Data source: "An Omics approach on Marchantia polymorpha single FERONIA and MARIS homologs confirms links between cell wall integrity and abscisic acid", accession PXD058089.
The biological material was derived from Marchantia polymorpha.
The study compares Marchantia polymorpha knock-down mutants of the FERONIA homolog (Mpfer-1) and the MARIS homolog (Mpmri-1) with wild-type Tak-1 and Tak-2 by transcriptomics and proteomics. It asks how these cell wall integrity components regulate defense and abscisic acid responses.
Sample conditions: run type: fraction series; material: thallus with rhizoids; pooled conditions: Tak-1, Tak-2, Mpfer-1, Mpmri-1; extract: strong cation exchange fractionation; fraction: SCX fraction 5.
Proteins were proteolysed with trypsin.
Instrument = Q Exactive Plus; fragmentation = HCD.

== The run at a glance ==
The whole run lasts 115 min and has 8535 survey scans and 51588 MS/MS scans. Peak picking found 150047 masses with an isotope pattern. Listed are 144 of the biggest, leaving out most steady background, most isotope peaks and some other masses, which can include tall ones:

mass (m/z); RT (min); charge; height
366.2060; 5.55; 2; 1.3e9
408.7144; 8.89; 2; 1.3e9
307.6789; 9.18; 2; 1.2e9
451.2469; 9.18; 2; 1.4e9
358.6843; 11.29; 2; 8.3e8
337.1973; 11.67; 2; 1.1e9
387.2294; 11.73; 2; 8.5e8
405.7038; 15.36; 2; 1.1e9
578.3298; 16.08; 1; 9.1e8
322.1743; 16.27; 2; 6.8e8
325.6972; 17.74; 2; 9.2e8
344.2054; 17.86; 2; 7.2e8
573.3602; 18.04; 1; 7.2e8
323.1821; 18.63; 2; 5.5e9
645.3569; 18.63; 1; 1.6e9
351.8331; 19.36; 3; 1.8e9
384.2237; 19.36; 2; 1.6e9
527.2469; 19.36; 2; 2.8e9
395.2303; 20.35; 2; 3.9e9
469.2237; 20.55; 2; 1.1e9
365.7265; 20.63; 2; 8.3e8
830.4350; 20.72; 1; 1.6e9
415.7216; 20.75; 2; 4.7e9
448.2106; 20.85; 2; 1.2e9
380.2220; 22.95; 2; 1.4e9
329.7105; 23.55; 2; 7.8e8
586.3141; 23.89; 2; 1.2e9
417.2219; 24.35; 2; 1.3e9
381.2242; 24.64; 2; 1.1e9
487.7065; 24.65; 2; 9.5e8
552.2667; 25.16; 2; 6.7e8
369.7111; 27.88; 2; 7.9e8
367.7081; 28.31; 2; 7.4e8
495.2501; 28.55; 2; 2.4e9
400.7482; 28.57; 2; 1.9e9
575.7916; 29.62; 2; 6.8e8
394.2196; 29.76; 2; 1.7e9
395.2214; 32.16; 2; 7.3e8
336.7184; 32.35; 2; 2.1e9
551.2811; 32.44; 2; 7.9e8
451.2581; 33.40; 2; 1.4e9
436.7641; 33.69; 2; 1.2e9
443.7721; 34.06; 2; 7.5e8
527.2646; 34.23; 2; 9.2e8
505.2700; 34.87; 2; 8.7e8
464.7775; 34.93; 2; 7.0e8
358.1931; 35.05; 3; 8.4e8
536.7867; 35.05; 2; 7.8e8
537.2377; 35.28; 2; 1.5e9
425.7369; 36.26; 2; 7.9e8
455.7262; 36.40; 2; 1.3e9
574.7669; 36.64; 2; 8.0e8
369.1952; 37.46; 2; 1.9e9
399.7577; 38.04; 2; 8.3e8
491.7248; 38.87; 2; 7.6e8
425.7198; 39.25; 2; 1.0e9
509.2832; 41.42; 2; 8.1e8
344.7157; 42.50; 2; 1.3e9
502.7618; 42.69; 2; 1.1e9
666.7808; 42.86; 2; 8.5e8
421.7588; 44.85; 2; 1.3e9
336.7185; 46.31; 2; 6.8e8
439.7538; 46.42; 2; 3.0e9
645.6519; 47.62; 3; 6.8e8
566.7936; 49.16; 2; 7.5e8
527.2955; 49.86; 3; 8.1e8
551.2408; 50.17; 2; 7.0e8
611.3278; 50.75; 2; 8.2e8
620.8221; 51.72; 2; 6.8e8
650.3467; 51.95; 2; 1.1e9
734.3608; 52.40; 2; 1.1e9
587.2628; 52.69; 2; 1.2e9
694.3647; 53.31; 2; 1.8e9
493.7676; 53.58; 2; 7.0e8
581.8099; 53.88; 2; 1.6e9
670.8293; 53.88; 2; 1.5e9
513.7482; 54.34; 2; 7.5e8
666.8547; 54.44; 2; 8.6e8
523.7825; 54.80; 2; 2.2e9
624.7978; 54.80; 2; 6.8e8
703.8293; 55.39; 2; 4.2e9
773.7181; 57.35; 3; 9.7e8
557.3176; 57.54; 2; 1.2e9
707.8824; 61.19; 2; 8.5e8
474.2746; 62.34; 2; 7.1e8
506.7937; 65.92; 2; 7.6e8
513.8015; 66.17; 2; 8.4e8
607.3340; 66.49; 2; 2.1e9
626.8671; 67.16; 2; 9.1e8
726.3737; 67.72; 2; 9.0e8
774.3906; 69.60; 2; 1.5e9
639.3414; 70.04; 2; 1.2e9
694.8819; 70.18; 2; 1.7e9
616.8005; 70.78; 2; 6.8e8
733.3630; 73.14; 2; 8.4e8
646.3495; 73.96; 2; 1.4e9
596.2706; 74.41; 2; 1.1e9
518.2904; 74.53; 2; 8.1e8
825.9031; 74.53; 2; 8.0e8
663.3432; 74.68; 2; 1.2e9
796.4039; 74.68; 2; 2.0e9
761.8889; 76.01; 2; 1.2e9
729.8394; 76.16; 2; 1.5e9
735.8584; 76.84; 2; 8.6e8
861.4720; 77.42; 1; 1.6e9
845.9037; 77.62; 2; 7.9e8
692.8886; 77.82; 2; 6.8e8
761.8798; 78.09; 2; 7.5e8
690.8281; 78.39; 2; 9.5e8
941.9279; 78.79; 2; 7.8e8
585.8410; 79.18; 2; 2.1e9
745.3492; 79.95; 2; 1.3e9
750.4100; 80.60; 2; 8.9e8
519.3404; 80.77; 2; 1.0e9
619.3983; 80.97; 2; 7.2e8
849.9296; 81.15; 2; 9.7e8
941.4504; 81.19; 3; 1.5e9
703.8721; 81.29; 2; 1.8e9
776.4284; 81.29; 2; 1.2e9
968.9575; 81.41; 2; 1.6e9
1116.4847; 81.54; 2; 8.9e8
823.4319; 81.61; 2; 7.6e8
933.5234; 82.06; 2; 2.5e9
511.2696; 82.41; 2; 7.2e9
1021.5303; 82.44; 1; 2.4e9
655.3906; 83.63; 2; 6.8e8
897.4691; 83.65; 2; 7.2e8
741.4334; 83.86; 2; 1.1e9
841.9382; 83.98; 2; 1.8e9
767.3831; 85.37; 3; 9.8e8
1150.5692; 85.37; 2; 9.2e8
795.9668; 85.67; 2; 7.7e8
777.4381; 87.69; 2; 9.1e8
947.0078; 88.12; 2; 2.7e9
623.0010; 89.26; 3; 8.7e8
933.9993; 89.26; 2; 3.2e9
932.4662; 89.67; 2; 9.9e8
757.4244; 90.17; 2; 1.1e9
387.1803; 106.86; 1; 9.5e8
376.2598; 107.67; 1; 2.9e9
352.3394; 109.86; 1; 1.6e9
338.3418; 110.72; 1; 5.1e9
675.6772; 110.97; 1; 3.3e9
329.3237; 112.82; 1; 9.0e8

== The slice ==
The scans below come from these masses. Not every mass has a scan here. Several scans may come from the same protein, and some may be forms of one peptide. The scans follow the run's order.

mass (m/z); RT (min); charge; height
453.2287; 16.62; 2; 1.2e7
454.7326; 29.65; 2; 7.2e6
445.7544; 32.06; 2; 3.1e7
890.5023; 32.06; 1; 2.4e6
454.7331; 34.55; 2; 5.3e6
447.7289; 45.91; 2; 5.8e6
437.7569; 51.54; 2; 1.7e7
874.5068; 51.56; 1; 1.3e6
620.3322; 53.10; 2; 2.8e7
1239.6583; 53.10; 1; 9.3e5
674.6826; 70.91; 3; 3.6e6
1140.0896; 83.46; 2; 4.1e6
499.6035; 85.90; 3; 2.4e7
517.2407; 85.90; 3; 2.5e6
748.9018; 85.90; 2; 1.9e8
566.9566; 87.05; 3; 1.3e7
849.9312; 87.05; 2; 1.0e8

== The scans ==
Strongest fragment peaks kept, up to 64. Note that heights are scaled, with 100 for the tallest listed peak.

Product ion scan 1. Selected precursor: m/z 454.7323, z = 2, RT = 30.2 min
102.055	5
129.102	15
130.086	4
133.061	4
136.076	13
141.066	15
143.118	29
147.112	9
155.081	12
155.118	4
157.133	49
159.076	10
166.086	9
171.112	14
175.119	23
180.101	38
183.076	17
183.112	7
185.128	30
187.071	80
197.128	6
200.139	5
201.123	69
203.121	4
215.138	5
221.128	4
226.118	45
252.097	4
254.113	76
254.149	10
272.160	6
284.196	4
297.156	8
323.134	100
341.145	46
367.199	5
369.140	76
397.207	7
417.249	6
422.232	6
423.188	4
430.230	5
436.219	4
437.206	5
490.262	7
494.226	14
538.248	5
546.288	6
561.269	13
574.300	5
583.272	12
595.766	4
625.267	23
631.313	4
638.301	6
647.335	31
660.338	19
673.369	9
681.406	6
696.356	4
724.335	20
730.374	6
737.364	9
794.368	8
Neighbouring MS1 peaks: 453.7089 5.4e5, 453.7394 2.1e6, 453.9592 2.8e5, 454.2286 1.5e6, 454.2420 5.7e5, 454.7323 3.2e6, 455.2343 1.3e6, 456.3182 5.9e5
Possible peptides: {"ALVMAM(+15.99)EK": "high"}
Ion assignments: {"immonium E": 102.06, "y1-H2O": 129.10, "y1-NH3": 130.09, "y1": 147.11, "a2": 157.13, "b2": 185.13, "b3": 284.20, "y3": 423.19, "y4-CH4SO": 430.23, "y4": 494.23, "y5-CH4SO": 561.27, "y5": 625.27, "y6-CH4SO": 660.34, "y6": 724.34}

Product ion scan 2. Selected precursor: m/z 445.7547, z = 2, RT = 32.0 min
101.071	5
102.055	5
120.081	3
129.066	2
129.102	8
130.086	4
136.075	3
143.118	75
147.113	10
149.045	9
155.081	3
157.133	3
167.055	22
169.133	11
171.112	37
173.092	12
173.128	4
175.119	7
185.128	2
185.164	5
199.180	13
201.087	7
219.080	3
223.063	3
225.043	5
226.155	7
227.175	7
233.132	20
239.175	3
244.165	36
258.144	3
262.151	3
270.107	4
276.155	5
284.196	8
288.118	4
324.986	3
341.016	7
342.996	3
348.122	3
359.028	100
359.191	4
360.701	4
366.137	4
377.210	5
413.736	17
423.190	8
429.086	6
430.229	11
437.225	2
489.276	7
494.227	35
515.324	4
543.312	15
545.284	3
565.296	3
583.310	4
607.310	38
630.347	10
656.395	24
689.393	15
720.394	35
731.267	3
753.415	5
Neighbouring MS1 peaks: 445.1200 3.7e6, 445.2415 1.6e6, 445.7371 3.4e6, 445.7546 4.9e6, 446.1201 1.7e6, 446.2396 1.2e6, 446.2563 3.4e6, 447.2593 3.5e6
Possible peptides: {"AVILAM(+15.99)EK": "very high"}
Ion assignments: {"immonium E": 102.06, "y1-H2O": 129.10, "y1-NH3": 130.09, "a2": 143.12, "y1": 147.11, "b2": 171.11, "y2-H2O": 258.14, "y2": 276.16, "b3": 284.20, "AM(+15.99)E internal": 348.12, "y3-CH4SO": 359.19, "y6++": 360.70, "y3": 423.19, "y4-CH4SO": 430.23, "y4": 494.23, "y5-CH4SO": 543.31, "y5": 607.31, "y6-CH4SO": 656.40, "y6": 720.39}

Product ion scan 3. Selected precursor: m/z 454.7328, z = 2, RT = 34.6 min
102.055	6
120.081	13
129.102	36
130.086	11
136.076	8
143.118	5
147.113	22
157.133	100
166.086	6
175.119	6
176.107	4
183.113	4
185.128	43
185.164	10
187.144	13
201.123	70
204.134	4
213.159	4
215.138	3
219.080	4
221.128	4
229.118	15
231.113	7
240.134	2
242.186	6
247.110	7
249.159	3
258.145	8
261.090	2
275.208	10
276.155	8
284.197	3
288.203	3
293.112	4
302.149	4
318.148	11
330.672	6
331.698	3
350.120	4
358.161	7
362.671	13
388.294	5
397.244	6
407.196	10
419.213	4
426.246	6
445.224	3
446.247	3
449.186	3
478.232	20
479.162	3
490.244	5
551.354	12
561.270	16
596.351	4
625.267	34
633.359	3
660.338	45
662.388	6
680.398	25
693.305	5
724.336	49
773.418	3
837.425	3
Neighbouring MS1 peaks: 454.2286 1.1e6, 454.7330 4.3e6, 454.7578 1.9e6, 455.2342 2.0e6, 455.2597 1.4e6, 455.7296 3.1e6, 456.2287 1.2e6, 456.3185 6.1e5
Same precursor as scan 1, but 4 min later. A modification may sit on another residue here, which would move the fragments between the two sites. Recurring here: that scan's b2, b3, y1, y5 and y6.
Possible peptides: {"ALVM(+15.99)AMEK": "very high"}
Ion assignments: {"immonium E": 102.06, "y1-H2O": 129.10, "y1-NH3": 130.09, "y1": 147.11, "a2": 157.13, "b2": 185.13, "LV-CO internal": 185.16, "LV internal": 213.16, "M(+15.99)A internal": 219.08, "VM(+15.99) internal": 247.11, "y2-H2O": 258.15, "ME internal": 261.09, "y2": 276.16, "b3": 284.20, "VM(+15.99)A internal": 318.15, "y6-CH4SO++": 330.67, "M(+15.99)AM internal": 350.12, "y6++": 362.67, "y3": 407.20, "y7++": 419.21, "VM(+15.99)AM internal": 449.19, "y4": 478.23, "M(+15.99)AME internal": 479.16, "y5-CH4SO": 561.27, "y5": 625.27, "y6-CH4SO": 660.34, "y6": 724.34, "y7-CH4SO": 773.42, "y7": 837.43}

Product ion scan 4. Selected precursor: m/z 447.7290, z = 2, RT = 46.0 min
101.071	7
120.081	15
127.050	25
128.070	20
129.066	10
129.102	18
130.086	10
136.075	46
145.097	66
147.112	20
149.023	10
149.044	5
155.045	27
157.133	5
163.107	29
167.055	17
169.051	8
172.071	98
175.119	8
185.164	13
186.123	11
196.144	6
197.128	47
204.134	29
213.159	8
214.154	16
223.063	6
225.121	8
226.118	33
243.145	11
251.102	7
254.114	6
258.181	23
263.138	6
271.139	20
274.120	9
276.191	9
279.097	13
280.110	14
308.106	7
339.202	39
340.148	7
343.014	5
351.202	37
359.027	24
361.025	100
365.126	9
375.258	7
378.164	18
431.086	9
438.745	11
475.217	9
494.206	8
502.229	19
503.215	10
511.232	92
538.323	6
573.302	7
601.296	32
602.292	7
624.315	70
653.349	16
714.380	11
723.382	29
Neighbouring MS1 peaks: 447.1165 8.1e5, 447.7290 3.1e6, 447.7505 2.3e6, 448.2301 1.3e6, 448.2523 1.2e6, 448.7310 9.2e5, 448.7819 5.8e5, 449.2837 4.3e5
Possible peptides: {"GNVIC(+57.02)FGK": "very high"}
Ion assignments: {"immonium F": 120.08, "y1-H2O": 129.10, "y1-NH3": 130.09, "y1": 147.11, "b2-NH3": 155.05, "b2": 172.07, "y2-H2O": 186.12, "y2": 204.13, "a3": 243.15, "b3-NH3": 254.11, "b3": 271.14, "y3": 351.20, "C(+57.02)FG internal": 365.13, "y4-NH3": 494.21, "y4": 511.23, "y5": 624.32, "y6": 723.38}

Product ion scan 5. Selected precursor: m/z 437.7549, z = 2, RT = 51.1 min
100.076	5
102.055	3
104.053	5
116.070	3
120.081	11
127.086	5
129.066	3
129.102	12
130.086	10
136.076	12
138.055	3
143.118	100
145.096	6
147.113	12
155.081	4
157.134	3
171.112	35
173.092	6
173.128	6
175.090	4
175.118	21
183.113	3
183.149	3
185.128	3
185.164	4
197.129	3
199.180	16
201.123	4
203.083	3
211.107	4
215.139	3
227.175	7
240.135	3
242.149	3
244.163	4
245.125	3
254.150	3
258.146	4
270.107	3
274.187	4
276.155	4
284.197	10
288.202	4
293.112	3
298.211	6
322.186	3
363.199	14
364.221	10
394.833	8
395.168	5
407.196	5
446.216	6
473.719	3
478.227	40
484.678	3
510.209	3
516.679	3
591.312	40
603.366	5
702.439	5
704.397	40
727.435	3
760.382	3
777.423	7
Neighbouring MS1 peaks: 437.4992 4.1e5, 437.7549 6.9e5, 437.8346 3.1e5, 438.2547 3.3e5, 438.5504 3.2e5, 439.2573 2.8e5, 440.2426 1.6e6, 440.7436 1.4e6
Relative to scan 2, the neutral mass is about 16.00 Da lighter. Shared peaks include scan 2's b2, b3, y1 and y2. Moved by the same mass: that scan's y3 to 407.20, y4 to 478.23, y5 to 591.31, y6 to 704.40.
Possible peptides: {"AVILAMEK": "high"}
Ion assignments: {"immonium E": 102.06, "immonium M": 104.05, "y1-H2O": 129.10, "y1-NH3": 130.09, "a2": 143.12, "y1": 147.11, "LA-CO internal": 157.13, "b2": 171.11, "AM-CO internal": 175.09, "LA internal": 185.13, "IL-CO internal": 199.18, "AM internal": 203.08, "IL internal": 227.18, "y2-H2O": 258.15, "y2": 276.16, "b3": 284.20, "ILA internal": 298.21, "y3": 407.20, "y4": 478.23, "y5": 591.31, "y6": 704.40}

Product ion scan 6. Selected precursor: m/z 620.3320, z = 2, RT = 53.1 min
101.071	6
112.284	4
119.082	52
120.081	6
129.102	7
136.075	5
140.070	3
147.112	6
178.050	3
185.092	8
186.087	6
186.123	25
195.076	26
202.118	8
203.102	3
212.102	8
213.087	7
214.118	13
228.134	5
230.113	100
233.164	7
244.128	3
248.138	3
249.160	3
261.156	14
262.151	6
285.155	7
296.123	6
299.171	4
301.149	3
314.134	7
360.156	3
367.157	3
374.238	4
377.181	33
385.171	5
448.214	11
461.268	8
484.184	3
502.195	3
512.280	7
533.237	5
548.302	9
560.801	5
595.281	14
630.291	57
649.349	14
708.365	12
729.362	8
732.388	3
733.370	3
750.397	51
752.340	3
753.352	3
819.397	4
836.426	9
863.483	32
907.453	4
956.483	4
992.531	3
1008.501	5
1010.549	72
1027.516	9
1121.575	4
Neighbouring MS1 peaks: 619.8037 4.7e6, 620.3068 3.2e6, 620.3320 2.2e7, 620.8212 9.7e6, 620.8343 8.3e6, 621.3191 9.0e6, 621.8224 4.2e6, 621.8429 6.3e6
Possible peptides: {"TQFITTSSLNK": "very high"}
Ion assignments: {"immonium Q": 101.07, "immonium F": 120.08, "y1-H2O": 129.10, "y1": 147.11, "TT-H2O internal": 185.09, "a2": 202.12, "TT internal": 203.10, "b2-H2O": 212.10, "b2-NH3": 213.09, "LN internal": 228.13, "b2": 230.11, "y2-NH3": 244.13, "y2": 261.16, "b3-NH3": 360.16, "y3": 374.24, "b3": 377.18, "y4": 461.27, "y5": 548.30, "y10-H2O++": 560.80, "y6": 649.35, "y7-H2O": 732.39, "y7-NH3": 733.37, "y7": 750.40, "y8": 863.48, "y9-H2O": 992.53, "y9": 1010.55, "y10-NH3": 1121.58}
Likely co-fragmented peptide: NVANLVPPC(+57.02)EK (2+), giving b2 214.12, b3 285.16, b5 512.28, y4 533.24, y5 630.29, y6 729.36, y8 956.48, y9 1027.52

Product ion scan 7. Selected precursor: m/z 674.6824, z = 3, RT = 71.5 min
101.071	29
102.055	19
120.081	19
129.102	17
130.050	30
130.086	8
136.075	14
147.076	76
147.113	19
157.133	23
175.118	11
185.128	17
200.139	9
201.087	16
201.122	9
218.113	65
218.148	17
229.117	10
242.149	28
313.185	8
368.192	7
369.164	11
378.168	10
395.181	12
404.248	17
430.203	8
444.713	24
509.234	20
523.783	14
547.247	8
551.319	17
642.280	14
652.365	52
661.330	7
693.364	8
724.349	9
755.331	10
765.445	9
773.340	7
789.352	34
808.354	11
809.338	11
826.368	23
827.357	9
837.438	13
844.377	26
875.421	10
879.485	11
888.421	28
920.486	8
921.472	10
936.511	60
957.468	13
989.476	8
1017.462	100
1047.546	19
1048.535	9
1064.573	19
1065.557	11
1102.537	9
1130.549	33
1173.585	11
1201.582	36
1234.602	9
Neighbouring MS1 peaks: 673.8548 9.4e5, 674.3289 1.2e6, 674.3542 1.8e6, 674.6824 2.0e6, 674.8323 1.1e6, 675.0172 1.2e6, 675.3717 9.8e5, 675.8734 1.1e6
Possible peptides: none found
A peptide near this m/z would explain some peaks: ALGATVLITDTM(+15.99)K (2+), giving y1 147.11, b2 185.13, b3 242.15, b4 313.19, y6 724.35, y7 837.44, y8 936.51

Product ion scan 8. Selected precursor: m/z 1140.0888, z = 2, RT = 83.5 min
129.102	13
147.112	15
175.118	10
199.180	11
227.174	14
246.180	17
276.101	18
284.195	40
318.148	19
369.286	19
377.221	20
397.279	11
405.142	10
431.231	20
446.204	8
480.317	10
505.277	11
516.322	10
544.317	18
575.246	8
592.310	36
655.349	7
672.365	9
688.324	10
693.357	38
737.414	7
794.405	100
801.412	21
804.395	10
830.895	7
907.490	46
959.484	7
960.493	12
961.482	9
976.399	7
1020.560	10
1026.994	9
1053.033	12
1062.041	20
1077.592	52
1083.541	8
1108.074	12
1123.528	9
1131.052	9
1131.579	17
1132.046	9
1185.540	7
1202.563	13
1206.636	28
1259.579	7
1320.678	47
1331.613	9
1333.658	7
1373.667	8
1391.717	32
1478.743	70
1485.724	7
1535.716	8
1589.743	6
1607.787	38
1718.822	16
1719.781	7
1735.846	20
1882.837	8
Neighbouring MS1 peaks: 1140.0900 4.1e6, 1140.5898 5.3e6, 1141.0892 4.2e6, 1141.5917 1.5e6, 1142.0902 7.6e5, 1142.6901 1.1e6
Possible peptides: {"LLGLM(+15.99)QESANEGLITTSQMVK": "very high"}
Ion assignments: {"y1-H2O": 129.10, "y1": 147.11, "a2": 199.18, "b2": 227.17, "y2": 246.18, "M(+15.99)Q internal": 276.10, "b3": 284.20, "GLM(+15.99) internal": 318.15, "a4": 369.29, "y3": 377.22, "b4": 397.28, "M(+15.99)QE internal": 405.14, "LGLM(+15.99) internal": 431.23, "GLM(+15.99)Q internal": 446.20, "b5-CH4SO": 480.32, "y4": 505.28, "a5": 516.32, "b5": 544.32, "y5": 592.31, "b6-NH3": 655.35, "b6": 672.37, "y6": 693.36, "b7-CH4SO": 737.41, "y7": 794.41, "b7": 801.41, "y15++": 804.40, "y8": 907.49, "b9": 959.48, "y9": 1020.56, "y19++": 1026.99, "y10": 1077.59, "y20++": 1083.54, "p-CH4SO++": 1108.07, "p-NH3++": 1131.58, "b11-NH3": 1185.54, "b11": 1202.56, "y11": 1206.64, "b12": 1259.58, "y12": 1320.68, "y13": 1391.72, "y14": 1478.74, "y15": 1607.79, "y16-NH3": 1718.82, "y16": 1735.85}

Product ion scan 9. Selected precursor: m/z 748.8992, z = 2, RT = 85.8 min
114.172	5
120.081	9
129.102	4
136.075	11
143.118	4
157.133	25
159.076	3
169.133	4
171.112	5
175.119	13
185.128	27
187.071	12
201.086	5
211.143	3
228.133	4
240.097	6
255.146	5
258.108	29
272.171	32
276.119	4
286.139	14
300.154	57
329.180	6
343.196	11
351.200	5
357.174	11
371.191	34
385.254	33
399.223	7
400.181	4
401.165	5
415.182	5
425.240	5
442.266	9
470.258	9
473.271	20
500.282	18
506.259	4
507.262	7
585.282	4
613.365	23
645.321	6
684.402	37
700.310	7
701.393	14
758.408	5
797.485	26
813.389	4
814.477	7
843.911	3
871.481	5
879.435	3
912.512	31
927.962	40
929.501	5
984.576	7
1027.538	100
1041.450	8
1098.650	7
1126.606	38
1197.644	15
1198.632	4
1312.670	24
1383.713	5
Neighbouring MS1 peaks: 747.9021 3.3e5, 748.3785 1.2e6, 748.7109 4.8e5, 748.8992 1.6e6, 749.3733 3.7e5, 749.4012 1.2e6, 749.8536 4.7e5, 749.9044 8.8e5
Possible peptides: {"LADAVDDLALDIPR": "very high"}
Ion assignments: {"AV-CO internal": 143.12, "a2": 157.13, "AD-CO internal": 159.08, "AV internal": 171.11, "y1": 175.12, "b2": 185.13, "AD internal": 187.07, "IP internal": 211.14, "y2-NH3": 255.15, "ADA internal": 258.11, "y2": 272.17, "DAV internal": 286.14, "b3": 300.15, "a4": 343.20, "ADAV internal": 357.17, "b4": 371.19, "y3": 385.25, "DAVD internal": 401.17, "DDLA internal": 415.18, "a5": 442.27, "b5": 470.26, "y4": 500.28, "b6": 585.28, "y5": 613.37, "y6": 684.40, "b7": 700.31, "y7": 797.49, "b8": 813.39, "y8": 912.51, "y9": 1027.54, "y10": 1126.61, "y11": 1197.64, "y12": 1312.67, "y13": 1383.71}

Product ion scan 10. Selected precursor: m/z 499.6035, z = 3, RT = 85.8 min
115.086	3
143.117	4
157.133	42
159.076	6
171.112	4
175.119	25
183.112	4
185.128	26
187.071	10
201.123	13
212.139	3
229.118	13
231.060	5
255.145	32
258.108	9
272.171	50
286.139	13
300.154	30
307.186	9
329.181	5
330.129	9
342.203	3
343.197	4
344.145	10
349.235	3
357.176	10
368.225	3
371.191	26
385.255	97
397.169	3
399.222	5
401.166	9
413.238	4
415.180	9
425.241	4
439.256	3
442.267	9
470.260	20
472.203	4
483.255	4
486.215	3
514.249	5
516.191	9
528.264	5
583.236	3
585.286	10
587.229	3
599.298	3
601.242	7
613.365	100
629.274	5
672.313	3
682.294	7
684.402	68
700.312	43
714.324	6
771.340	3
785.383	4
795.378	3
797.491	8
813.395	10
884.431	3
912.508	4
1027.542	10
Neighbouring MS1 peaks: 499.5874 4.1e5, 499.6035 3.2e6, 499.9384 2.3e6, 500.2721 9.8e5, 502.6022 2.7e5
Same neutral mass as scan 9, in a different charge state and at about the same time. Shared peaks include scan 9's y1, y2, y3, y5, y6, y7, y8 and y9.
Possible peptides: {"LADAVDDLALDIPR": "very high"}
Ion assignments: {"AV-CO internal": 143.12, "a2": 157.13, "AD-CO internal": 159.08, "AV internal": 171.11, "y1": 175.12, "b2": 185.13, "AD internal": 187.07, "DL-CO internal": 201.12, "DL internal": 229.12, "DD internal": 231.06, "y2-NH3": 255.15, "ADA internal": 258.11, "y2": 272.17, "DAV internal": 286.14, "b3": 300.15, "y5++": 307.19, "VDD internal": 330.13, "LDI internal": 342.20, "a4": 343.20, "DDL internal": 344.15, "ADAV internal": 357.18, "y3-NH3": 368.23, "b4": 371.19, "y3": 385.26, "DAVD internal": 401.17, "DLAL internal": 413.24, "DDLA internal": 415.18, "LDIP internal": 439.26, "a5": 442.27, "b5": 470.26, "y4-NH3": 483.26, "b6": 585.29, "y5": 613.37, "y6": 684.40, "b7": 700.31, "y7": 797.49, "b8": 813.40, "b9": 884.43, "y8": 912.51, "y9": 1027.54}

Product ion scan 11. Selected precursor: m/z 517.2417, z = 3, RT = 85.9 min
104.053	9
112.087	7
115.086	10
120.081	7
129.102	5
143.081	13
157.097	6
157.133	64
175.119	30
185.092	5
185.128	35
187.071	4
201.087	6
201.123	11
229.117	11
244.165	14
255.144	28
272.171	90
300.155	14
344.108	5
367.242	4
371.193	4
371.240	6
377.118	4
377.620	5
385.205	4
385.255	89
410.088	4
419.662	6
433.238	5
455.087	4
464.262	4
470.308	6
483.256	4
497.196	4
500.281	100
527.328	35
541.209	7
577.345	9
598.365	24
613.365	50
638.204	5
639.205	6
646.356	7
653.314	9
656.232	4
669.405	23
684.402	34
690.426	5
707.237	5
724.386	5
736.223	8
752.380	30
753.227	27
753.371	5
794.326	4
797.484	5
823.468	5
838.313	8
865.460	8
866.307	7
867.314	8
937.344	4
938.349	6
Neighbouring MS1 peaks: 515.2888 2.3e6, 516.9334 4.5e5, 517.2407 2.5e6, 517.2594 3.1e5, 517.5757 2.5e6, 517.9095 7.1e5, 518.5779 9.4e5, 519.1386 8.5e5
Relative to scan 10, this peptide measures about 52.91 Da heavier. The peaks in common include that scan's b3, b4, y1, y2, y3, y5, y6 and y7. Shifted by that mass: that scan's b6 to 638.20, b7 to 753.23, b8 to 866.31, b9 to 937.34.
Possible peptides: {"LADAVDDLALDIPR plus an iron(III) ion in place of three protons (+52.911 Da), site not determined": "high"}
Ion assignments: {"immonium R-NH3": 112.09, "a2": 157.13, "y1": 175.12, "b2": 185.13, "AD internal": 187.07, "DL-CO internal": 201.12, "DL internal": 229.12, "y2-NH3": 255.14, "y2": 272.17, "b3": 300.16, "y3-H2O": 367.24, "b4": 371.19, "y3": 385.26, "y4-NH3": 483.26, "y4": 500.28, "y5": 613.37, "b6": 638.20, "y6": 684.40, "b7": 753.23, "y7": 797.48, "a8": 838.31, "b8": 866.31, "b9": 937.34}

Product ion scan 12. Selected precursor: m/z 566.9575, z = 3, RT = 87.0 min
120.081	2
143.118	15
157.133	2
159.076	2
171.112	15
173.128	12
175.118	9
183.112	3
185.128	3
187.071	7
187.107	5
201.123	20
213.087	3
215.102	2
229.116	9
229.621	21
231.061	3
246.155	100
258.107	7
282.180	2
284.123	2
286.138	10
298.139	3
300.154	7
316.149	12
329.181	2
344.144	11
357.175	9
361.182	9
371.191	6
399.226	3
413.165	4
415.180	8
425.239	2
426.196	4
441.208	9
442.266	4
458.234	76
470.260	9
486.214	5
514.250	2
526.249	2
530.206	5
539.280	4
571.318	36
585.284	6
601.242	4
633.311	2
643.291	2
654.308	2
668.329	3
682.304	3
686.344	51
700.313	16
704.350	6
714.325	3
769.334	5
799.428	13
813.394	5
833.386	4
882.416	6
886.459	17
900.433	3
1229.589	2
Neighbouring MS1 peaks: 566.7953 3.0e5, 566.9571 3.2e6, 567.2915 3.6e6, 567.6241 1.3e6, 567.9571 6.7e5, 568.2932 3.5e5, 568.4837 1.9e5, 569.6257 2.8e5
Possible peptides: {"VADALDDLSLDIPDAR": "very high"}
Ion assignments: {"a2": 143.12, "AL-CO internal": 157.13, "AD-CO internal": 159.08, "b2": 171.11, "LS-CO internal": 173.13, "y1": 175.12, "LS-H2O internal": 183.11, "AL internal": 185.13, "AD internal": 187.07, "LS internal": 201.12, "PD internal": 213.09, "LD internal": 229.12, "y4++": 229.62, "DD internal": 231.06, "y2": 246.16, "ADA internal": 258.11, "PDA internal": 284.12, "b3": 286.14, "DLS-H2O internal": 298.14, "DAL internal": 300.15, "DLS internal": 316.15, "a4": 329.18, "LDD internal": 344.14, "b4": 357.18, "y3": 361.18, "ADAL internal": 371.19, "DALD internal": 415.18, "y4-NH3": 441.21, "a5": 442.27, "y4": 458.23, "b5": 470.26, "y5": 571.32, "b6": 585.28, "y6-H2O": 668.33, "b7-H2O": 682.30, "y6": 686.34, "b7": 700.31, "y7": 799.43, "b8": 813.39, "b9-H2O": 882.42, "y8": 886.46, "b9": 900.43, "y11": 1229.59}

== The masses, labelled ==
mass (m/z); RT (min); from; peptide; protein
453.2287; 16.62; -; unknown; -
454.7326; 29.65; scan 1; ALVMAM(+15.99)EK; MI domain-containing protein (A0A176VVE9)
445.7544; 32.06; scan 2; AVILAM(+15.99)EK; MI domain-containing protein (A0A176VVE9)
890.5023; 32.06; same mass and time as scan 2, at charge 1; AVILAM(+15.99)EK; MI domain-containing protein (A0A176VVE9)
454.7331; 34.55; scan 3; ALVM(+15.99)AMEK; MI domain-containing protein (A0A176VVE9)
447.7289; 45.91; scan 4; GNVIC(+57.02)FGK; rpl16
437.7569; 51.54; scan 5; AVILAMEK; MI domain-containing protein (A0A176VVE9)
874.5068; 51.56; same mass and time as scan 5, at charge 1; AVILAMEK; MI domain-containing protein (A0A176VVE9)
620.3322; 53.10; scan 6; TQFITTSSLNK; rpl16
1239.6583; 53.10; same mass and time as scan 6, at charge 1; TQFITTSSLNK; rpl16
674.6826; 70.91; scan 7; unknown; -
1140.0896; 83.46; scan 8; LLGLM(+15.99)QESANEGLITTSQMVK; MI domain-containing protein (A0A176VVE9)
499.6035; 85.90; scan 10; LADAVDDLALDIPR; MI domain-containing protein (A0A176VVE9)
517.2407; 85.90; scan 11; LADAVDDLALDIPR with an iron(III) ion in place of three protons (+52.911 Da) (unlocalised); MI domain-containing protein (A0A176VVE9)
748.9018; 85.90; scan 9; LADAVDDLALDIPR; MI domain-containing protein (A0A176VVE9)
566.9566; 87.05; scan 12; VADALDDLSLDIPDAR; MI domain-containing protein (A0A176VVE9)
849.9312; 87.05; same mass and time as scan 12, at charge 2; VADALDDLSLDIPDAR; MI domain-containing protein (A0A176VVE9)

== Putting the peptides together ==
- Scans 1, 2, 3, 5, 8, 9, 10, 11 and 12: 5 peptides of MI domain-containing protein (AXG93_4343s1630, A0A176VVE9). These scans cover residues 326-333, 365-378, 625-632, 637-657 and 662-677 of its 711 residues.
- Scans 4 and 6: 2 peptides of Large ribosomal subunit protein uL16c (rpl16, P06383). These scans cover residues 24-31 and 129-139 of its 143 residues.